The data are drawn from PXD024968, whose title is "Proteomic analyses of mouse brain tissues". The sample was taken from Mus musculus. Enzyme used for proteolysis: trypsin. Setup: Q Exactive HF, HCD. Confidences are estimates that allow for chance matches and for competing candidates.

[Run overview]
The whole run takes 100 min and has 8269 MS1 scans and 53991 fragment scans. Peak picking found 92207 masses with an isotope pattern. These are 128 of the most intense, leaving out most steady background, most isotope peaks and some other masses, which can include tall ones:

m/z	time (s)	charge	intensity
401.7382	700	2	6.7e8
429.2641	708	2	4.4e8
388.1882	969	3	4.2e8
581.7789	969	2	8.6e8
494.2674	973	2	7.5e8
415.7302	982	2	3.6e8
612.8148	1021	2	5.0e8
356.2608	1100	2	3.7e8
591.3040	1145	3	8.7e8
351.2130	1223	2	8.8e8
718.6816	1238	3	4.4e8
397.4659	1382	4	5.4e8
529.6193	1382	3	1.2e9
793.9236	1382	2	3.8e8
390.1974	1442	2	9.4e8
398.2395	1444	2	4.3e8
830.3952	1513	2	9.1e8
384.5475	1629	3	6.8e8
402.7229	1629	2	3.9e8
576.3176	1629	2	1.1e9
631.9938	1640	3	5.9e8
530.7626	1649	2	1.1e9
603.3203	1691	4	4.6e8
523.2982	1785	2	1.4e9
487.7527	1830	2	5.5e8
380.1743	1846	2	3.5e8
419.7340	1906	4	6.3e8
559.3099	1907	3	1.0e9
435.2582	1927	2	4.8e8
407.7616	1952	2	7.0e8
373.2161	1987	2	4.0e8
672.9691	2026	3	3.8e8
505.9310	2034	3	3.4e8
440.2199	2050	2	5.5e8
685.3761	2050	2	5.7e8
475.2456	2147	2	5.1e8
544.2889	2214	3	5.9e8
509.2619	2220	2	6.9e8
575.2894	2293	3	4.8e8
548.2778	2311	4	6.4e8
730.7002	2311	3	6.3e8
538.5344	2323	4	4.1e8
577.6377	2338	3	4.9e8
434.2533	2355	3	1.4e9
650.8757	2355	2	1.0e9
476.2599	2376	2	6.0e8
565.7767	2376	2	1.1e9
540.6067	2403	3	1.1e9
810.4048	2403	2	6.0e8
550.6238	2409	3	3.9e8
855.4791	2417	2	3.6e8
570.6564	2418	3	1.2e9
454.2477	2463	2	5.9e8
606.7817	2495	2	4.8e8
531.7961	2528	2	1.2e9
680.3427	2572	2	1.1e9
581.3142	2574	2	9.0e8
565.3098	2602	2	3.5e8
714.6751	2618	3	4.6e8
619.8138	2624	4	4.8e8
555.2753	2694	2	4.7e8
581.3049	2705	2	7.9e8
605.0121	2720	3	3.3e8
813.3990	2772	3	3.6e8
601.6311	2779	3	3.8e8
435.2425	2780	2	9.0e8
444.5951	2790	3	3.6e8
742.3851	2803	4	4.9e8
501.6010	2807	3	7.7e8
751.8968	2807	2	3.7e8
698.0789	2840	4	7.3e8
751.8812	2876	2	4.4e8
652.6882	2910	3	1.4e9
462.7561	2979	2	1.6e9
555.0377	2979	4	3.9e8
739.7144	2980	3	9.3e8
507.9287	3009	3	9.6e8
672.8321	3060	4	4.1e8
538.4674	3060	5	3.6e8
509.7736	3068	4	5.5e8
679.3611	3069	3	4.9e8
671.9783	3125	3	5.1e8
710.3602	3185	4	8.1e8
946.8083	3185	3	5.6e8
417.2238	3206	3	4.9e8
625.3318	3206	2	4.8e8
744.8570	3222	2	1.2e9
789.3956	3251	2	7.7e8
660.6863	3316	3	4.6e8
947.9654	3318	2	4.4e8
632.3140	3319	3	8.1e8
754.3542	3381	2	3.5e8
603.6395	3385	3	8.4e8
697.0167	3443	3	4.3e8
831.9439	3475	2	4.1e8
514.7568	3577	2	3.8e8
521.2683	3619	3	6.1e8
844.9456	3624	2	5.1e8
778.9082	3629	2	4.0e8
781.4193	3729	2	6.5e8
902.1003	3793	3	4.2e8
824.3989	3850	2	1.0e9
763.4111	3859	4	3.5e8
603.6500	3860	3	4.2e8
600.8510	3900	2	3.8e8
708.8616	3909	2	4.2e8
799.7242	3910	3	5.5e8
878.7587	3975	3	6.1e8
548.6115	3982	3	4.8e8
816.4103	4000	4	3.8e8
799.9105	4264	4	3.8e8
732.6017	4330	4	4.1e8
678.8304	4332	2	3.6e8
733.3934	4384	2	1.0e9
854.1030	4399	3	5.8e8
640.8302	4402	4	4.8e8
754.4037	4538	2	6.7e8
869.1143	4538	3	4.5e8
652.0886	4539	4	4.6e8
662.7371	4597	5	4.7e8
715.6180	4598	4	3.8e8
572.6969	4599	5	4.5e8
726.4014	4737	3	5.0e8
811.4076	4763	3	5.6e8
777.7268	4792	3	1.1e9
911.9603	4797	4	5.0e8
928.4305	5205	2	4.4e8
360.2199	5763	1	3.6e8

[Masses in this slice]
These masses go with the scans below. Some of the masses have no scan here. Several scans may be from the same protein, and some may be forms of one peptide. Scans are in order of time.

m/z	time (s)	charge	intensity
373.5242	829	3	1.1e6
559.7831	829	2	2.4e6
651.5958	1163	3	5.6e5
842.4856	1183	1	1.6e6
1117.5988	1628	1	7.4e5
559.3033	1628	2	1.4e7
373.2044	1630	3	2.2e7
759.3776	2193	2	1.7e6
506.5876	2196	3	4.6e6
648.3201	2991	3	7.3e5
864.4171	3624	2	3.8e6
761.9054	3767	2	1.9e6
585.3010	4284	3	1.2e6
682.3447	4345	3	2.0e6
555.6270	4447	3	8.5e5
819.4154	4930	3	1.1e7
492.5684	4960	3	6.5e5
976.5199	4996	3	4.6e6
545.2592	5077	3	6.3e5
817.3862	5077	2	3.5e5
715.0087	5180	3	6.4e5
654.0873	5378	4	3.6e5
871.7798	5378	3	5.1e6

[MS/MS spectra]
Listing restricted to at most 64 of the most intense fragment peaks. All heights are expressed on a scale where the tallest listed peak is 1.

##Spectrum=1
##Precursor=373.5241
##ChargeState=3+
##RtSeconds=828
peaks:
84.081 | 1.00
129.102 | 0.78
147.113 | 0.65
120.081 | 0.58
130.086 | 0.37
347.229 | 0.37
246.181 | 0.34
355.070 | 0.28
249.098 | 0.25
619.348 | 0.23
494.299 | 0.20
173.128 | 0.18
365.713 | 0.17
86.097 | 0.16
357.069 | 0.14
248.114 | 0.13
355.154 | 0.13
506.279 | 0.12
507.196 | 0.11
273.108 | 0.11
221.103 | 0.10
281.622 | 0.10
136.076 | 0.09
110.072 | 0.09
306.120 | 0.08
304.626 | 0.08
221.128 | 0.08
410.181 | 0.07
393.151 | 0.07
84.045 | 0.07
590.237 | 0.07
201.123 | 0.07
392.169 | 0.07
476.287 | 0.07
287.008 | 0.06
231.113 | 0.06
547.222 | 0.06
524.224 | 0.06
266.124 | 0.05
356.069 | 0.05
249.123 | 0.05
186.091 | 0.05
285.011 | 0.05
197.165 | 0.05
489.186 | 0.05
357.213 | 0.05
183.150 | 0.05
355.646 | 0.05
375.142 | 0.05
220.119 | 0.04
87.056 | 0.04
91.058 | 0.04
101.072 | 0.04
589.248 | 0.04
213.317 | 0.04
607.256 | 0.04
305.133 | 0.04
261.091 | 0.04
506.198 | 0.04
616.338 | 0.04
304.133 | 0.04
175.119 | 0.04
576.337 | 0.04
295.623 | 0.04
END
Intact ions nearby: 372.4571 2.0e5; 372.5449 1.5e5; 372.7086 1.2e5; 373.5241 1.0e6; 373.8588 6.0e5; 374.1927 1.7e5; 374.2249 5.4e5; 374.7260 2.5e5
Labelled peaks: 147.11: y1, 246.18: y2, 347.23: y3, 494.30: y4, 266.12: b2, 410.18: b4, 524.22: b5, 129.10: y1-H2O, 130.09: y1-NH3, 476.29: y4-H2O, 248.11: b2-H2O, 249.10: b2-NH3, 305.13: b3-H2O, 306.12: b3-NH3, 392.17: b4-H2O, 393.15: b4-NH3, 507.20: b5-NH3, 607.26: b6-H2O, 304.13: b6-H2O++, 304.63: b6-NH3++, 101.07: a1, 173.13: int(TV-CO), 201.12: int(TV), 221.13: int(TF-CO), 231.11: int(TF-H2O), 249.12: int(TF), 84.05: immonium Q-NH3, 84.08: immonium K-NH3, 87.06: immonium N, 110.07: immonium H, 120.08: immonium F
Best candidate: QHGSNTFTVK
Certainty: firm

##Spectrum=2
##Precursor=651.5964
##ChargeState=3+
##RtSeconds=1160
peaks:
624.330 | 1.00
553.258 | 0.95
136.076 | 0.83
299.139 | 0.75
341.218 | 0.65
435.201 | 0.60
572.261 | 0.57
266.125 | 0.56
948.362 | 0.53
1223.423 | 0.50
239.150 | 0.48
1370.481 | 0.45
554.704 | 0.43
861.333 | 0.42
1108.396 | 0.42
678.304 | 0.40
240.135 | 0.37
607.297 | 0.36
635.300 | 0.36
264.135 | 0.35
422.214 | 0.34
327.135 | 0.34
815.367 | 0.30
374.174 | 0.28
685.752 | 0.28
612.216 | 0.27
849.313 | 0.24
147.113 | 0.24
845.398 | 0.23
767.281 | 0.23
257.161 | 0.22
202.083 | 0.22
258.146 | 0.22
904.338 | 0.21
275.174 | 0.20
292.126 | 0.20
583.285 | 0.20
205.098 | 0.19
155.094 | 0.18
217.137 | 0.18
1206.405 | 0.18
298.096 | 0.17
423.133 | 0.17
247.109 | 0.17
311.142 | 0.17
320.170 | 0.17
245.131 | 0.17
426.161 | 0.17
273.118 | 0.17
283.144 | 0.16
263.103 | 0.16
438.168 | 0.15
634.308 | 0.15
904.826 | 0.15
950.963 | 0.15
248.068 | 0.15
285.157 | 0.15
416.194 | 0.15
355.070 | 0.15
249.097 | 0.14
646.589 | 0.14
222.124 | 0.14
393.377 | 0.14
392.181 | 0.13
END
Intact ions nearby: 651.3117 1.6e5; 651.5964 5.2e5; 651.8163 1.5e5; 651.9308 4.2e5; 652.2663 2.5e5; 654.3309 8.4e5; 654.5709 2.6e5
Labelled peaks: 147.11: y1, 275.17: y2, 435.20: y3, 572.26: y4, 861.33: y6, 948.36: y7, 1108.40: y8, 554.70: y8++, 1223.42: y9, 612.22: y9++, 1370.48: y10, 685.75: y10++, 767.28: y11++, 257.16: b2, 583.29: b4, 258.15: y2-NH3, 1206.41: y9-NH3, 904.34: y13-NH3++, 239.15: b2-H2O, 240.14: b2-NH3, 283.14: b4-H2O++, 248.07: int(C(cam)S), 263.10: int(FD), 298.10: int(HC(cam)), 299.14: int(YY-CO), 327.14: int(YY), 423.13: int(FDC(cam)), 136.08: immonium Y
Best candidate: KQYYFDC(cam)SC(cam)EHC(cam)QK
Certainty: firm

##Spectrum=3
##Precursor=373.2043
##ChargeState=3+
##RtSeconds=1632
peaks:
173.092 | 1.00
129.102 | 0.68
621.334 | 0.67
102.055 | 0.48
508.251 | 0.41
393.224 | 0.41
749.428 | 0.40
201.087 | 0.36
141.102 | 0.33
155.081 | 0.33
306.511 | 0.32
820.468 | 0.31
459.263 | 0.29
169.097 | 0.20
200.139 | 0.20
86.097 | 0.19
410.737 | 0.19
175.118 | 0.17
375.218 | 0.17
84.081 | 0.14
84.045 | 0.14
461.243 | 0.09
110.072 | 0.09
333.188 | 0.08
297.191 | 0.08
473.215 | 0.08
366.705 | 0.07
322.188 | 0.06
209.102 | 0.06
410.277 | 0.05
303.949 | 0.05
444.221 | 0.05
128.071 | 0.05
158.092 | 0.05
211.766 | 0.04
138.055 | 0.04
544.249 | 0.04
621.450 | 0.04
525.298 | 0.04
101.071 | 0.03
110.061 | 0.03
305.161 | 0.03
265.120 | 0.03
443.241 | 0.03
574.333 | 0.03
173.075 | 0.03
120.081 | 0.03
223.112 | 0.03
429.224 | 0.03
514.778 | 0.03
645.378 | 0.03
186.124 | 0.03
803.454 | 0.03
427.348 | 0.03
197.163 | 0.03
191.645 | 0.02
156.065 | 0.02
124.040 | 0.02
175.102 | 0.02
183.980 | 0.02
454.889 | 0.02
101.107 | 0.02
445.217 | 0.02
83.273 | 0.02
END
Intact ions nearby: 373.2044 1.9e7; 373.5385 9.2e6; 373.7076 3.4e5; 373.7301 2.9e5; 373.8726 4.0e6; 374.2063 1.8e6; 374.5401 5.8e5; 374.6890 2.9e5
Labelled peaks: 175.12: y1, 322.19: y2, 393.22: y3, 508.25: y4, 621.33: y5, 749.43: y6, 375.22: y6++, 820.47: y7, 410.74: y7++, 459.26: y8++, 306.51: y8+++, 201.09: b2, 158.09: y1-NH3, 305.16: y2-NH3, 366.71: y6-NH3++, 514.78: y9-H2O++, 173.09: a2, 141.10: int(PA-CO), 169.10: int(PA), 200.14: int(AK), 297.19: int(PAK), 410.28: int(PAKI), 84.05: immonium E-H2O, 84.08: immonium K-NH3, 86.10: immonium L/I, 101.11: immonium K, 102.06: immonium E, 120.08: immonium F
Best candidate: AEPAKIDAFR
Certainty: firm

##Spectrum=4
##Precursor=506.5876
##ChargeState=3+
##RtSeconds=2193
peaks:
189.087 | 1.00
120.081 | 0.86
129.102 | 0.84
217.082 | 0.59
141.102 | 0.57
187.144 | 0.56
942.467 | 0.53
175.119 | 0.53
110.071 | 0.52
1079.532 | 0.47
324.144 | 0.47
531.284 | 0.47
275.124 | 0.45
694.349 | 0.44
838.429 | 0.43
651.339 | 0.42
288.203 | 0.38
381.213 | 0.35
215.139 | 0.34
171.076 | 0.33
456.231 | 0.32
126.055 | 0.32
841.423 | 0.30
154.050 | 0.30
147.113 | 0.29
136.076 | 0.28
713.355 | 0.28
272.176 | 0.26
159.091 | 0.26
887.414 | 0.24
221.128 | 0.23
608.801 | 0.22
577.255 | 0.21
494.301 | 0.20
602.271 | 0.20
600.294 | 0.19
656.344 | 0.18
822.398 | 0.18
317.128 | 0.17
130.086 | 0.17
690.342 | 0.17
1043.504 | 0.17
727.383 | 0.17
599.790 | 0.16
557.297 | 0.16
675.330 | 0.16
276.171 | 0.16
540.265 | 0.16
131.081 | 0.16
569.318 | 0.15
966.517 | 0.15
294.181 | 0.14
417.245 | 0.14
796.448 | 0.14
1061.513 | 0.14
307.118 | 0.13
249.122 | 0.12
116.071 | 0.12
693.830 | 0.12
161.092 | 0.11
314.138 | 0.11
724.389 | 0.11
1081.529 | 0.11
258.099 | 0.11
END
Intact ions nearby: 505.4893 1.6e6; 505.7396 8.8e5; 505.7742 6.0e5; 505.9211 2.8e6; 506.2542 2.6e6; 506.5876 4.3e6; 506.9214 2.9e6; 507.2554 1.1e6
Labelled peaks: 147.11: y1, 294.18: y2, 381.21: y3, 494.30: y4, 724.39: y6, 838.43: y7, 966.52: y8, 557.30: y9++, 651.34: y11++, 217.08: b2, 129.10: y1-H2O, 130.09: y1-NH3, 276.17: y2-H2O, 189.09: a2, 120.08: immonium F
Best candidate: SESTFKNTEISFK
Certainty: firm
Likely interfering peptide: TLVC(cam)GVC(cam)ASLGSHR (3+, m/z 506.25): 175.12: y1, 215.14: b2, 456.23: y4, 569.32: y5, 656.34: y6, 727.38: y7, 887.41: y8, 1043.50: y10, 1061.51: b10

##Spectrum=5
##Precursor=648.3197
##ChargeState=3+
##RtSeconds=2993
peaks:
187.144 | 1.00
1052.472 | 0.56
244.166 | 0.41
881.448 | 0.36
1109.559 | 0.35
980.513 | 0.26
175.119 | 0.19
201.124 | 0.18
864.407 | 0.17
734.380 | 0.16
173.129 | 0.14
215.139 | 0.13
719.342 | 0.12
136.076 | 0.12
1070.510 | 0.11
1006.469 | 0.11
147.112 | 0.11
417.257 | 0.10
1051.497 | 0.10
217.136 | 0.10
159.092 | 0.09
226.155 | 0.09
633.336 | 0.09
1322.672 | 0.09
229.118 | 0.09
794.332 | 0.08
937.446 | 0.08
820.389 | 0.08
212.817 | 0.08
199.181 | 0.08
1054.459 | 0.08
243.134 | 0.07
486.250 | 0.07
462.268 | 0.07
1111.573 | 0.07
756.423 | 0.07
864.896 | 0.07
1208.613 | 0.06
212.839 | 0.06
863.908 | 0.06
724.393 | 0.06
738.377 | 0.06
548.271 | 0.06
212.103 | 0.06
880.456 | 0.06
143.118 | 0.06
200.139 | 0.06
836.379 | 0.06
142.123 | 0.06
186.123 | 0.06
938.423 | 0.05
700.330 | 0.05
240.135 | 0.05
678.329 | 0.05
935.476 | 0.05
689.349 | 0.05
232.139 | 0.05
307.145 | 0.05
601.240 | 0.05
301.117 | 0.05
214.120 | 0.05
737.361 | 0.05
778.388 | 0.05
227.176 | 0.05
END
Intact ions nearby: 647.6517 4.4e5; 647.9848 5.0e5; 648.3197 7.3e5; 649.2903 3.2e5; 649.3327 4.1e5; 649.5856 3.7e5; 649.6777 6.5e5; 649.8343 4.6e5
Labelled peaks: 175.12: y1, 232.14: y2, 417.26: y4, 633.34: y6, 734.38: y7, 881.45: y8, 980.51: y9, 1109.56: y10, 1322.67: y12, 863.91: y16++, 215.14: b2, 187.14: a2, 244.17: a3, 186.12: int(GK), 201.12: int(VE-CO), 214.12: int(NV), 229.12: int(VE), 864.41: y16++ 13C
Best candidate: TIGSMENVEVFTSEGKGR at M+2
Certainty: firm

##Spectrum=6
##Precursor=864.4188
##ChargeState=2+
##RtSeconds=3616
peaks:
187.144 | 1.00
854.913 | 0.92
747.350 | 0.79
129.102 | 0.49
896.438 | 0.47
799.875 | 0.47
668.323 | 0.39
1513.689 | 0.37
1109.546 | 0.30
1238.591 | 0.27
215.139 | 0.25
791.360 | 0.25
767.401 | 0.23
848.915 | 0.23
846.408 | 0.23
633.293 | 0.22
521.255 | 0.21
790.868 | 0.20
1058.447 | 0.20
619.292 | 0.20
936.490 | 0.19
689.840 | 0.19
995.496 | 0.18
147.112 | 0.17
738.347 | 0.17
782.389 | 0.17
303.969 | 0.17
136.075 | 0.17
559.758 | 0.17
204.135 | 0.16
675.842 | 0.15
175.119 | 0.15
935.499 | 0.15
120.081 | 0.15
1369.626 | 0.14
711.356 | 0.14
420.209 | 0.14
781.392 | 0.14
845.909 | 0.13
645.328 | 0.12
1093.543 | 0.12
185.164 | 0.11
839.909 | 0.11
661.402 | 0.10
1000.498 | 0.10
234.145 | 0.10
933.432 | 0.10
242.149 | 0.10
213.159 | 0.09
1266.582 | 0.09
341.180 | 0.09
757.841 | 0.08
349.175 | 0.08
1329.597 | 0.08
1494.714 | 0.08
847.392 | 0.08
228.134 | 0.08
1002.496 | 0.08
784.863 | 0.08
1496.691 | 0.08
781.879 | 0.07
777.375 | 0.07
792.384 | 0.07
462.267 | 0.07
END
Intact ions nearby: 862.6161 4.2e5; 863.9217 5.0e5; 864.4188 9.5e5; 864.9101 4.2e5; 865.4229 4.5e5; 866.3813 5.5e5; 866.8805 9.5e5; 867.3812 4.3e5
Labelled peaks: 147.11: y1, 204.14: y2, 420.21: y4, 521.26: y5, 668.32: y6, 767.40: y7, 896.44: y8, 995.50: y9, 1109.55: y10, 1238.59: y11, 1369.63: y12, 1513.69: y14, 215.14: b2, 129.10: y1-H2O, 341.18: b4-H2O, 187.14: a2, 120.08: immonium F
Best candidate: TIGSMENVEVFTSEGK
Certainty: good

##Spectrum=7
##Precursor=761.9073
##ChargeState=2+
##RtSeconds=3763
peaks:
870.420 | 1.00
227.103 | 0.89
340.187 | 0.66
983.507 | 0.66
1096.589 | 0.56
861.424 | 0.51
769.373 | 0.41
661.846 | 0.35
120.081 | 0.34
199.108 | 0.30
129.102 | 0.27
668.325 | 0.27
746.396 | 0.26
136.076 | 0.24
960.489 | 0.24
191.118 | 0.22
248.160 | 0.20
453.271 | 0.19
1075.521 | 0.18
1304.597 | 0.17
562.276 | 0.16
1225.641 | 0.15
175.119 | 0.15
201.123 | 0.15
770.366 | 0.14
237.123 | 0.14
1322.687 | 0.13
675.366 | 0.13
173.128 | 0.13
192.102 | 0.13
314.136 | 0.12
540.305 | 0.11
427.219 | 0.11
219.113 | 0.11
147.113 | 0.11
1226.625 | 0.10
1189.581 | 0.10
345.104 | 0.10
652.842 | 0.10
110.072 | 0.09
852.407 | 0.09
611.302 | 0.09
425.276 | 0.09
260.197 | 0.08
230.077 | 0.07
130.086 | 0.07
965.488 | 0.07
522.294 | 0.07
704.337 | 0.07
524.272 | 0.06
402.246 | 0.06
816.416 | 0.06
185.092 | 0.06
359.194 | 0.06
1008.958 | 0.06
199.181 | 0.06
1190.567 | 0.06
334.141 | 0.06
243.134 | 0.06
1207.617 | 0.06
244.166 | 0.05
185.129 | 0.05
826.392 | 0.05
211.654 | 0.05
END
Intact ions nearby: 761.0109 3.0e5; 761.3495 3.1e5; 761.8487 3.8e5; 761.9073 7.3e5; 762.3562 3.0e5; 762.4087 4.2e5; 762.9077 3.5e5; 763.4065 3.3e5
Labelled peaks: 147.11: y1, 248.16: y2, 524.27: y4, 611.30: y5, 668.33: y6, 769.37: y7, 870.42: y8, 983.51: y9, 1096.59: y10, 1225.64: y11, 1322.69: y12, 661.85: y12++, 201.12: b2, 427.22: b4, 540.31: b5, 129.10: y1-H2O, 130.09: y1-NH3, 359.19: y3-H2O, 852.41: y8-H2O, 965.49: y9-H2O, 1207.62: y11-H2O, 652.84: y12-H2O++, 522.29: b5-H2O, 173.13: a2, 185.09: int(SP), 199.11: int(PE-CO), 227.10: int(PE), 243.13: int(EL), 314.14: int(SPE), 340.19: int(PEL), 453.27: int(PELL), 120.08: immonium F
Best candidate: LSPELLTTGSFETK
Certainty: firm

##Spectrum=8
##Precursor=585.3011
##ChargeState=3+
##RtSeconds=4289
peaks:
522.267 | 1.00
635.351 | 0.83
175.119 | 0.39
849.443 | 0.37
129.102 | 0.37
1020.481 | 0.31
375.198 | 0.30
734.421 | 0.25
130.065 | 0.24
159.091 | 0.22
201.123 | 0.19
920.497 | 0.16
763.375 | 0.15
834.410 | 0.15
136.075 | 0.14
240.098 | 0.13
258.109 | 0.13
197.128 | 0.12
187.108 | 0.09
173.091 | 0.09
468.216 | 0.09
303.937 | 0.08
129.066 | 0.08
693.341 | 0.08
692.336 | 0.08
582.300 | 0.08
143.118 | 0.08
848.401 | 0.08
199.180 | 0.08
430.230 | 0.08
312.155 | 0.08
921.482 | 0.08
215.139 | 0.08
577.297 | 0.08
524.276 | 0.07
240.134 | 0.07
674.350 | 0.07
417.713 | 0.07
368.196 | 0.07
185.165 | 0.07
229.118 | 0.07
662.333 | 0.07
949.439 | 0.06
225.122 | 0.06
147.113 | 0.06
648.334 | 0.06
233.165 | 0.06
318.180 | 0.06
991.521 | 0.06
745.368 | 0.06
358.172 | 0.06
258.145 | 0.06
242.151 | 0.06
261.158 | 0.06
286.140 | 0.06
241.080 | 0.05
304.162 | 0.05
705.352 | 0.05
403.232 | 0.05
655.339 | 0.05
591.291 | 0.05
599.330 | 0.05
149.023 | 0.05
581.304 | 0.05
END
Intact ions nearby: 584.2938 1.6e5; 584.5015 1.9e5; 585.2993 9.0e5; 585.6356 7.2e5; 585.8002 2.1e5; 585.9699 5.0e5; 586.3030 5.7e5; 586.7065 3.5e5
Labelled peaks: 175.12: y1, 304.16: y2, 375.20: y3, 522.27: y4, 635.35: y5, 318.18: y5++, 734.42: y6, 849.44: y7, 991.52: y9, 173.09: b2, 430.23: b4, 577.30: b5, 763.38: b6, 834.41: b7, 417.71: b7++, 1020.48: b9, 358.17: y3-NH3, 745.37: b6-H2O, 233.17: int(IF-CO), 240.13: int(KE-H2O), 258.11: int(AAD), 258.15: int(KE), 261.16: int(IF), 286.14: int(ADV), 591.29: int(KEFW), 159.09: immonium W
Best candidate: ATKEFWAADVIFAER
Certainty: firm

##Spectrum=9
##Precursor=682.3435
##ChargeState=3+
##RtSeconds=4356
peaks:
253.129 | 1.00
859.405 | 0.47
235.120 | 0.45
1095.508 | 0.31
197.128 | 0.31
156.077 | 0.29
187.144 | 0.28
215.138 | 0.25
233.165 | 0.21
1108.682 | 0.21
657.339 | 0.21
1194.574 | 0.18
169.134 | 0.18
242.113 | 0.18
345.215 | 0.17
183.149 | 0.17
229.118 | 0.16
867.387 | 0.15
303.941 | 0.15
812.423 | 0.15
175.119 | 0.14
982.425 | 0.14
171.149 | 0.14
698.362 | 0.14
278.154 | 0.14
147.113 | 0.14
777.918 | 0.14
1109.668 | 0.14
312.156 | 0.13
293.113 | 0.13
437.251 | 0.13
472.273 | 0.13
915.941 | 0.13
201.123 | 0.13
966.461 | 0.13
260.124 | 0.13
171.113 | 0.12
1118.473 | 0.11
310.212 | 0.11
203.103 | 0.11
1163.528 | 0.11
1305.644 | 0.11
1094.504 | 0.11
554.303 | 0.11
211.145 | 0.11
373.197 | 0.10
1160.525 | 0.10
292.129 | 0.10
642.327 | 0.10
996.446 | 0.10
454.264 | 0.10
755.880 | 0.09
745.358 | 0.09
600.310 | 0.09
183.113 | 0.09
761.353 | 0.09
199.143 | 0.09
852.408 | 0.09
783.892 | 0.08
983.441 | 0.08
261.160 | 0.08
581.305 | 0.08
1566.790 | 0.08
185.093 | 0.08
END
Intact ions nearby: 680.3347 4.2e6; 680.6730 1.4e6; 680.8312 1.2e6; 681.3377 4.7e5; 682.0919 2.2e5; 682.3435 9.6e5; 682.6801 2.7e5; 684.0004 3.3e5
Labelled peaks: 147.11: y1, 242.11: y4++, 1160.53: y10, 761.35: y13++, 859.41: y15++, 915.94: y16++, 966.46: y17++, 215.14: b2, 201.12: y2-NH3, 197.13: b2-H2O, 310.21: b3-H2O, 187.14: a2, 312.16: int(PVD)
Best candidate: ITLPVDFVTADKFDENAK plus a sodium ion in place of a proton (+21.982 Da), site not determined
Certainty: tentative

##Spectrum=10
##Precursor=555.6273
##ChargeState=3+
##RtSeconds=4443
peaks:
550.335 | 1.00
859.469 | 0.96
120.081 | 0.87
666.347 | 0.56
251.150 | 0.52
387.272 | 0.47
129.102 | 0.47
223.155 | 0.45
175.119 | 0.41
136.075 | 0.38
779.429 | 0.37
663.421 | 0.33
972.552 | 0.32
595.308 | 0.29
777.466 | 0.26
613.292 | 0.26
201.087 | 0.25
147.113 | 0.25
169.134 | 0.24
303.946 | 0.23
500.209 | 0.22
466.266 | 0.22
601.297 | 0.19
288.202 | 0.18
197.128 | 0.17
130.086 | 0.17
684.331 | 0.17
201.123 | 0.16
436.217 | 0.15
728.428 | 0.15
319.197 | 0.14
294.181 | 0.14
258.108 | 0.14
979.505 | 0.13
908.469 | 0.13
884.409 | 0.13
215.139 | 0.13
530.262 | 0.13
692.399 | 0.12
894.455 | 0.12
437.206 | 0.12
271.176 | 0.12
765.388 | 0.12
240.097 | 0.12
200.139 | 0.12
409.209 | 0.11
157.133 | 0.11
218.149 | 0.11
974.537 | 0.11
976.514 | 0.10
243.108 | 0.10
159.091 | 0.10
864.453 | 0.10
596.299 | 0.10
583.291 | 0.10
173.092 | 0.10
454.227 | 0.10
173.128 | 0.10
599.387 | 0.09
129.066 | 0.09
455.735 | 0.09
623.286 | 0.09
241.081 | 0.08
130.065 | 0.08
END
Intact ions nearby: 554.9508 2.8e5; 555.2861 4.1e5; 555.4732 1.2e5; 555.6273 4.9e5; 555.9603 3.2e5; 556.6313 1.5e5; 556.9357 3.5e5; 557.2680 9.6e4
Labelled peaks: 175.12: y1, 288.20: y2, 387.27: y3, 550.34: y4, 663.42: y5, 777.47: y6, 258.11: b2, 454.23: b4, 601.30: b5, 271.18: y2-NH3, 976.51: y8-NH3, 240.10: b2-H2O, 241.08: b2-NH3, 436.22: b4-H2O, 437.21: b4-NH3, 583.29: b5-H2O, 530.26: int(PVFAD), 120.08: immonium F, 136.08: immonium Y
Best candidate: QEPVFADTNLYVLR
Certainty: firm

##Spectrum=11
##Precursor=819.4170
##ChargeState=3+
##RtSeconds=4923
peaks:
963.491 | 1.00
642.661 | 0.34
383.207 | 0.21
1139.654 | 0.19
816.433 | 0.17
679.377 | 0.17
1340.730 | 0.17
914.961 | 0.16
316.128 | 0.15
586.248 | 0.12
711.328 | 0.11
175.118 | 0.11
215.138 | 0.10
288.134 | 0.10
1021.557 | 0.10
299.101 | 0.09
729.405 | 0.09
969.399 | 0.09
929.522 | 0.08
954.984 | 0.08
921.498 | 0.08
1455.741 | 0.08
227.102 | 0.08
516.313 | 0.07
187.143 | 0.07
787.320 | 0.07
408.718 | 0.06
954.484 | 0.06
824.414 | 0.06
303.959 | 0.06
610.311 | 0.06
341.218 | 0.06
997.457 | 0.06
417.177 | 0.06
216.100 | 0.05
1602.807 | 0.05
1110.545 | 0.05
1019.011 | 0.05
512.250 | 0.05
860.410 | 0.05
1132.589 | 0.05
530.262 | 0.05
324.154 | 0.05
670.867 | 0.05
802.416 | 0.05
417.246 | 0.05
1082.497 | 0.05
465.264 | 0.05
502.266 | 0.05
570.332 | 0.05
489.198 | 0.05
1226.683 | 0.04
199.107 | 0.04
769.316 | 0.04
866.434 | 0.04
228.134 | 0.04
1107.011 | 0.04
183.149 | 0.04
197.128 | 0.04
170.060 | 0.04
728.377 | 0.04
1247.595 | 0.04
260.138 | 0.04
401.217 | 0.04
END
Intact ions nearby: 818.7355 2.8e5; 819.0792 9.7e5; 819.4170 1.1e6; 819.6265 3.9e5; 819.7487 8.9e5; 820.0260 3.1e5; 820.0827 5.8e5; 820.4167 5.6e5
Labelled peaks: 175.12: y1, 417.25: y3, 516.31: y4, 679.38: y5, 816.43: y6, 408.72: y6++, 929.52: y7, 465.26: y7++, 1139.65: y9, 570.33: y9++, 1226.68: y10, 1340.73: y12, 670.87: y12++, 1455.74: y13, 728.38: y13++, 1602.81: y14, 866.43: y15++, 914.96: y16++, 963.49: y17++, 215.14: b2, 401.22: b3, 530.26: b4, 954.48: y17-H2O++, 954.98: y17-NH3++, 1019.01: y18-H2O++, 197.13: b2-H2O, 383.21: b3-H2O, 512.25: b4-H2O, 187.14: a2, 502.27: a4, 199.11: int(EP-CO), 227.10: int(EP), 260.14: int(TW-CO), 288.13: int(TW), 316.13: int(WE), 324.15: int(EPP), 417.18: int(TWE), 489.20: int(PEFD), 586.25: int(PPEFD)
Best candidate: LTWEPPEFDGGSPILHYVLER at M+1
Certainty: good

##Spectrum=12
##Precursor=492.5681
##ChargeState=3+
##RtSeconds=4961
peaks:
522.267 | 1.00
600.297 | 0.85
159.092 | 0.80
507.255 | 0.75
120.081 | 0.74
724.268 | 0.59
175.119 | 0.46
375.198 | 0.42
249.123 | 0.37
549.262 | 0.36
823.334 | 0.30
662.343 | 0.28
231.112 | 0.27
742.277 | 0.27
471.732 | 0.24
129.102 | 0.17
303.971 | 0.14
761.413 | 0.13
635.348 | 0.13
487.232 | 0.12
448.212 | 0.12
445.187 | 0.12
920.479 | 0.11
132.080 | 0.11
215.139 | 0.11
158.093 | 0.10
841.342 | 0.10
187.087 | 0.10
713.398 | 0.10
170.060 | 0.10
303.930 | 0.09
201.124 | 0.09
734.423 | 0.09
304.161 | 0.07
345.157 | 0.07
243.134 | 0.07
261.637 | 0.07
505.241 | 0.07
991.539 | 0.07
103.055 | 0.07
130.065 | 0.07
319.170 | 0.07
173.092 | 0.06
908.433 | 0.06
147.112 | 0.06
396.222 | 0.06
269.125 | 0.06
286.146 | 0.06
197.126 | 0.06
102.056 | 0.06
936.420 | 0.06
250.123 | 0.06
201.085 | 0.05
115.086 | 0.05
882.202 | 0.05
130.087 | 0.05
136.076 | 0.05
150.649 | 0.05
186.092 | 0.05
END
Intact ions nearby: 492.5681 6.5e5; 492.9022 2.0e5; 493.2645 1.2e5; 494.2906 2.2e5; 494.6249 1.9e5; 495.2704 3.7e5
Compared with scan 8, this peptide measures about 278.20 Da lighter. Recurring here: scan 8's y1, y2, y3, y4, y5 and y6. Shifted by that mass: that scan's b9 to 742.28 (b6 here).
Labelled peaks: 175.12: y1, 304.16: y2, 375.20: y3, 522.27: y4, 261.64: y4++, 635.35: y5, 734.42: y6, 471.73: y8++, 507.26: y9++, 600.30: y10++, 742.28: b6, 841.34: b7, 158.09: y1-NH3, 286.15: y2-H2O, 505.24: y4-NH3, 445.19: b3-H2O, 724.27: b6-H2O, 823.33: b7-H2O, 936.42: b8-H2O, 102.06: a1, 249.12: a2, 173.09: int(AE-CO), 201.09: int(AE), 120.08: immonium F, 159.09: immonium W
Best candidate: EFWAADVIFAER and a sodium ion in place of a proton (+21.982 Da), position not fixed by the fragments
Certainty: good

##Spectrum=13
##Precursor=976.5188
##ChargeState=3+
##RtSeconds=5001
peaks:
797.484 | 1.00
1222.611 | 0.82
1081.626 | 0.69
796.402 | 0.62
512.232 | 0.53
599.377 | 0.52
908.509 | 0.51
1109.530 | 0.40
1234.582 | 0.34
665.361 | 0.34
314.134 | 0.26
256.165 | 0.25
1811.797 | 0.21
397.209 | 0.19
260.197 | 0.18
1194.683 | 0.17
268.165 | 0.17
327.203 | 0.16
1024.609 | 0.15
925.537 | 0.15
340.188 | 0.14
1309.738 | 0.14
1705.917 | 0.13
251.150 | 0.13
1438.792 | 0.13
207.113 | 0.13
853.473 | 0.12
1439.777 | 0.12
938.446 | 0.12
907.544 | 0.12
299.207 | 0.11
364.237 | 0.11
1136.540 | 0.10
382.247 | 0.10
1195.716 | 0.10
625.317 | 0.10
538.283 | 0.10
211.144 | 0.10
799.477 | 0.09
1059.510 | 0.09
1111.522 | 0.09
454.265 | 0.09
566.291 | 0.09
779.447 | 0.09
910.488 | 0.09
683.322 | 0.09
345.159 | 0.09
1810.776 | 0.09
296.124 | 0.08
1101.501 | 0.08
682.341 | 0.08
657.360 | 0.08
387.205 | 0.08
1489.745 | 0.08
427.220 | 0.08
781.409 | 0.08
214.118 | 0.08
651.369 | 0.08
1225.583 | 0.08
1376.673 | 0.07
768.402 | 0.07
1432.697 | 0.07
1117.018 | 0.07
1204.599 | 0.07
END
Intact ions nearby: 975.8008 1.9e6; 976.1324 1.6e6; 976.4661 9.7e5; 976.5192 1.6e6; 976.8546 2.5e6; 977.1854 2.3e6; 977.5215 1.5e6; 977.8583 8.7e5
Labelled peaks: 260.20: y2, 599.38: y5, 797.48: y7, 925.54: y8, 1024.61: y9, 1081.63: y10, 1309.74: y12, 1438.79: y13, 1705.92: y16, 853.47: y16++, 251.15: b2, 364.24: b3, 566.29: b5, 665.36: b6, 796.40: b7, 1109.53: b10, 1222.61: b11, 1376.67: b13, 908.51: y8-NH3, 454.27: y8-H2O++, 1204.60: b11-H2O, 768.40: a7, 211.14: int(LP), 268.17: int(LPG), 296.12: int(PTD-H2O), 314.13: int(PTD), 340.19: int(PLE), 397.21: int(PGLE), 427.22: int(PTDL), 512.23: int(PGLED), 625.32: int(PGLEDL), 651.37: int(PTPLEL)
Best candidate: IHISDVMPTDLPGLEDLGVQPTPLELK
Certainty: firm

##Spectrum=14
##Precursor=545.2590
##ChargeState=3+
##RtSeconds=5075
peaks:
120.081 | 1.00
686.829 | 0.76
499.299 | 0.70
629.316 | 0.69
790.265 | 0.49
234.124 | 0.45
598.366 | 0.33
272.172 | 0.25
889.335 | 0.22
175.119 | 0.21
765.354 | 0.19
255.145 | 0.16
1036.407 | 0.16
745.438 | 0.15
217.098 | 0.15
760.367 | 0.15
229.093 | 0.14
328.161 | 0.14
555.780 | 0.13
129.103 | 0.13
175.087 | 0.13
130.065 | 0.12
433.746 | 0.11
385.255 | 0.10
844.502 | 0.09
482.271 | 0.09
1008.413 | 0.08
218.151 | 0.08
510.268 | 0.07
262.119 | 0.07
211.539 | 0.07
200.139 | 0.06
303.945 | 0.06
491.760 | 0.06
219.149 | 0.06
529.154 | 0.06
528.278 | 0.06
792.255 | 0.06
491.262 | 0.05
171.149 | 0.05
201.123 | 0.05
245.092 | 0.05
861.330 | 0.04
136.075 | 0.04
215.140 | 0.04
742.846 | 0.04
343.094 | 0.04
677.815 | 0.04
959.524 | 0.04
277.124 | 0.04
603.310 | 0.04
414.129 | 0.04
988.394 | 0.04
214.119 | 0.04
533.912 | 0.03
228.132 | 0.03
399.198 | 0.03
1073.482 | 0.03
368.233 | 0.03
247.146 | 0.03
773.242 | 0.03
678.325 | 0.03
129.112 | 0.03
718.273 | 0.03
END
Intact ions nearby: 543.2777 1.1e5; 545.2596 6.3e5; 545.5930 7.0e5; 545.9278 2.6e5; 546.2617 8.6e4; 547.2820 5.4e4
Labelled peaks: 175.12: y1, 272.17: y2, 385.26: y3, 499.30: y4, 598.37: y5, 745.44: y6, 844.50: y7, 491.26: y8++, 555.78: y9++, 629.32: y10++, 686.83: y11++, 760.37: y12++, 262.12: b2, 790.27: b6, 889.34: b7, 1036.41: b8, 255.15: y2-NH3, 368.23: y3-NH3, 482.27: y4-NH3, 245.09: b2-NH3, 773.24: b6-NH3, 234.12: a2, 1008.41: a8, 200.14: int(NI-CO), 214.12: int(VN), 219.15: int(VF-CO), 228.13: int(NI), 247.15: int(VF), 414.13: int(FED(na)), 529.15: int(DFED(na)), 120.08: immonium F, 129.11: immonium R, 491.76: y8++ 13C
Best candidate: NFDFEDVFVNIPR with a sodium ion in place of a proton (+21.982 Da); the site is not settled
Certainty: good

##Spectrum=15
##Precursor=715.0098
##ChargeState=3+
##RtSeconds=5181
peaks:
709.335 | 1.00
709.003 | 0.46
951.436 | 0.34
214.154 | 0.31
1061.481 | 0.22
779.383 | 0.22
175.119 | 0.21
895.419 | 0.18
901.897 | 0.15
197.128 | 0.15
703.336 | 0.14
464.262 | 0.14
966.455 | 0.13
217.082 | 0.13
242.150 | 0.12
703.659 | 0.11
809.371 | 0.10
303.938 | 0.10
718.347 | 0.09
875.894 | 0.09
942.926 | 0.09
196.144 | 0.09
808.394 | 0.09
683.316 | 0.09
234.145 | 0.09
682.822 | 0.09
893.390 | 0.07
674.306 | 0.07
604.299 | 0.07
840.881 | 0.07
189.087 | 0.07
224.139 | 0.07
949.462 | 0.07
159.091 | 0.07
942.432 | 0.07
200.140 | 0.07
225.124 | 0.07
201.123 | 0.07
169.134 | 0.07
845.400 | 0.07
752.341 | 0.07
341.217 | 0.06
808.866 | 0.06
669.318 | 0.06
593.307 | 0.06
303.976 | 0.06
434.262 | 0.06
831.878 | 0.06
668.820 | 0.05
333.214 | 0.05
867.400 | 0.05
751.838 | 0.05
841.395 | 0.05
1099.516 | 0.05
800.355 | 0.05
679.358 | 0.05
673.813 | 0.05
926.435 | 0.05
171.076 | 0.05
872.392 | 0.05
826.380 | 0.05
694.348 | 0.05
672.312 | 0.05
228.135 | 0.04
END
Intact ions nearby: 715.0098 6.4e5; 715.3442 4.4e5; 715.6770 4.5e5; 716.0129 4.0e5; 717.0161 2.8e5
Labelled peaks: 175.12: y1, 464.26: y4, 593.31: y5, 779.38: y6, 751.84: y13++, 808.87: y14++, 901.90: y15++, 951.44: y16++, 242.15: b2, 341.22: b3, 800.36: y14-NH3++, 893.39: y15-NH3++, 942.43: y16-H2O++, 942.93: y16-NH3++, 224.14: b2-H2O, 225.12: b2-NH3, 214.15: a2, 709.00: prec-H2O+++, 709.34: prec-NH3+++, 169.13: int(PV-CO), 197.13: int(PV), 159.09: immonium W, 752.34: y13++ 13C, 809.37: y14++ 13C
Best candidate: QIVWNGPVGVFEWEAFAR plus a potassium ion in place of a proton (+37.956 Da), site not determined
Certainty: tentative

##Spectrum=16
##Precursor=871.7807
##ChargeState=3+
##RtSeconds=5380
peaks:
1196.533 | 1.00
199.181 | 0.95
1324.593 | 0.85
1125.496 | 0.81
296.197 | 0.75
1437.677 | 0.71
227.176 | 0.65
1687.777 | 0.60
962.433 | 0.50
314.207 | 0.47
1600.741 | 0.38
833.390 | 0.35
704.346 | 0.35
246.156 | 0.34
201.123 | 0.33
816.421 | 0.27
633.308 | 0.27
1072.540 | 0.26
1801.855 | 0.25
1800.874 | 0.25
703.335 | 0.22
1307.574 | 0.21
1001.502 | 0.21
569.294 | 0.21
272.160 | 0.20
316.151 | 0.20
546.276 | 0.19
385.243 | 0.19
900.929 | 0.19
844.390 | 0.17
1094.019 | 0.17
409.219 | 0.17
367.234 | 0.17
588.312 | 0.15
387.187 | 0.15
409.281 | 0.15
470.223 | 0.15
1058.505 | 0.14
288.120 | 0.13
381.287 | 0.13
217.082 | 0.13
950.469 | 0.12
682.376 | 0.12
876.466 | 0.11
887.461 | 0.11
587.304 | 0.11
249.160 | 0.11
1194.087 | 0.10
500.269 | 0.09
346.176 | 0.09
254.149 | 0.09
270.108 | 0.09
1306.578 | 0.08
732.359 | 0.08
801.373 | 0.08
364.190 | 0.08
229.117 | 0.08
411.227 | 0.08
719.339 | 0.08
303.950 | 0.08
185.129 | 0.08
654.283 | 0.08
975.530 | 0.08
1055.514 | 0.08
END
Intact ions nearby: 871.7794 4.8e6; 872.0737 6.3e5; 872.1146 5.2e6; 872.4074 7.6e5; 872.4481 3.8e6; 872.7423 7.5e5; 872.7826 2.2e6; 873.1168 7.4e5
Labelled peaks: 246.16: y2, 409.22: y3, 546.28: y4, 633.31: y5, 704.35: y6, 833.39: y7, 962.43: y8, 1125.50: y9, 1196.53: y10, 1324.59: y11, 1437.68: y12, 719.34: y12++, 1600.74: y13, 1687.78: y14, 844.39: y14++, 900.93: y15++, 950.47: y16++, 1058.51: y18++, 1094.02: y19++, 1194.09: y21++, 227.18: b2, 314.21: b3, 1306.58: y11-H2O, 1307.57: y11-NH3, 654.28: y11-NH3++, 296.20: b3-H2O, 409.28: b4-H2O, 199.18: a2, 185.13: int(IA), 201.12: int(LS), 217.08: int(SE), 229.12: int(EV), 254.15: int(SIA-H2O), 270.11: int(ASE-H2O), 272.16: int(SIA), 288.12: int(ASE), 316.15: int(SEV), 346.18: int(LSY-H2O), 364.19: int(LSY), 385.24: int(LSIA), 387.19: int(ASEV)
Best candidate: LLSIASEVLSYLQAYEEASHYAR
Certainty: firm

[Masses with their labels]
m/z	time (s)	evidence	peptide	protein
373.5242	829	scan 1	QHGSNTFTVK	Bin1
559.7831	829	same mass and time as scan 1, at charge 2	QHGSNTFTVK	Bin1
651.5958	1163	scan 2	KQYYFDC(cam)SC(cam)EHC(cam)QK	Smyd1
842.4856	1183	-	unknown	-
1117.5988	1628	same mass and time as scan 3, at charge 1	AEPAKIDAFR	Pgk1
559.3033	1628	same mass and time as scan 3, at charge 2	AEPAKIDAFR	Pgk1
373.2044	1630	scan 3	AEPAKIDAFR	Pgk1
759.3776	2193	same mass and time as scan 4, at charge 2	SESTFKNTEISFK	Fabp4
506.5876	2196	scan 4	SESTFKNTEISFK	Fabp4
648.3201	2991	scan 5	TIGSMENVEVFTSEGKGR at M+2	Smyd1
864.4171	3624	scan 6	TIGSMENVEVFTSEGK	Smyd1
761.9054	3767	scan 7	LSPELLTTGSFETK	Hk2
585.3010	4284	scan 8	ATKEFWAADVIFAER	Smyd1
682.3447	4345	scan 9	ITLPVDFVTADKFDENAK with a sodium ion in place of a proton (+21.982 Da) (unlocalised) (only a guess)	Pgk1, if the peptide is right
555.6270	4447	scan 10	QEPVFADTNLYVLR	Smyd1
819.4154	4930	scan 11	LTWEPPEFDGGSPILHYVLER at M+1	Ttn
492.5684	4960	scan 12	EFWAADVIFAER plus a sodium ion in place of a proton (+21.982 Da), site not determined	Smyd1
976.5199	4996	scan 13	IHISDVMPTDLPGLEDLGVQPTPLELK	Ndufa9
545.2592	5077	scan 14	NFDFEDVFVNIPR plus a sodium ion in place of a proton (+21.982 Da), site not determined	Ndufa9
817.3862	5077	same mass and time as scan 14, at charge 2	NFDFEDVFVNIPR plus a sodium ion in place of a proton (+21.982 Da), site not determined	Ndufa9
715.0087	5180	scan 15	QIVWNGPVGVFEWEAFAR and a potassium ion in place of a proton (+37.956 Da), position not fixed by the fragments (only a guess)	Pgk1, if the peptide is right
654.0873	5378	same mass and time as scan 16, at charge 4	LLSIASEVLSYLQAYEEASHYAR	Smyd1
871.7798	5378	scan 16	LLSIASEVLSYLQAYEEASHYAR	Smyd1

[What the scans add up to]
- Scans 2, 5, 6, 8, 10, 12 and 16: 7 peptides of Histone-lysine N-methyltransferase Smyd1 (Smyd1, P97443). These scans cover residues 2-19, 23-37, 268-281 and 339-375 of its 490 residues.
- Scans 13 and 14: 2 peptides of NADH dehydrogenase [ubiquinone] 1 alpha subcomplex subunit 9, mitochondrial (Ndufa9, Q9DC69). These scans cover residues 138-150 and 322-348 of its 377 residues.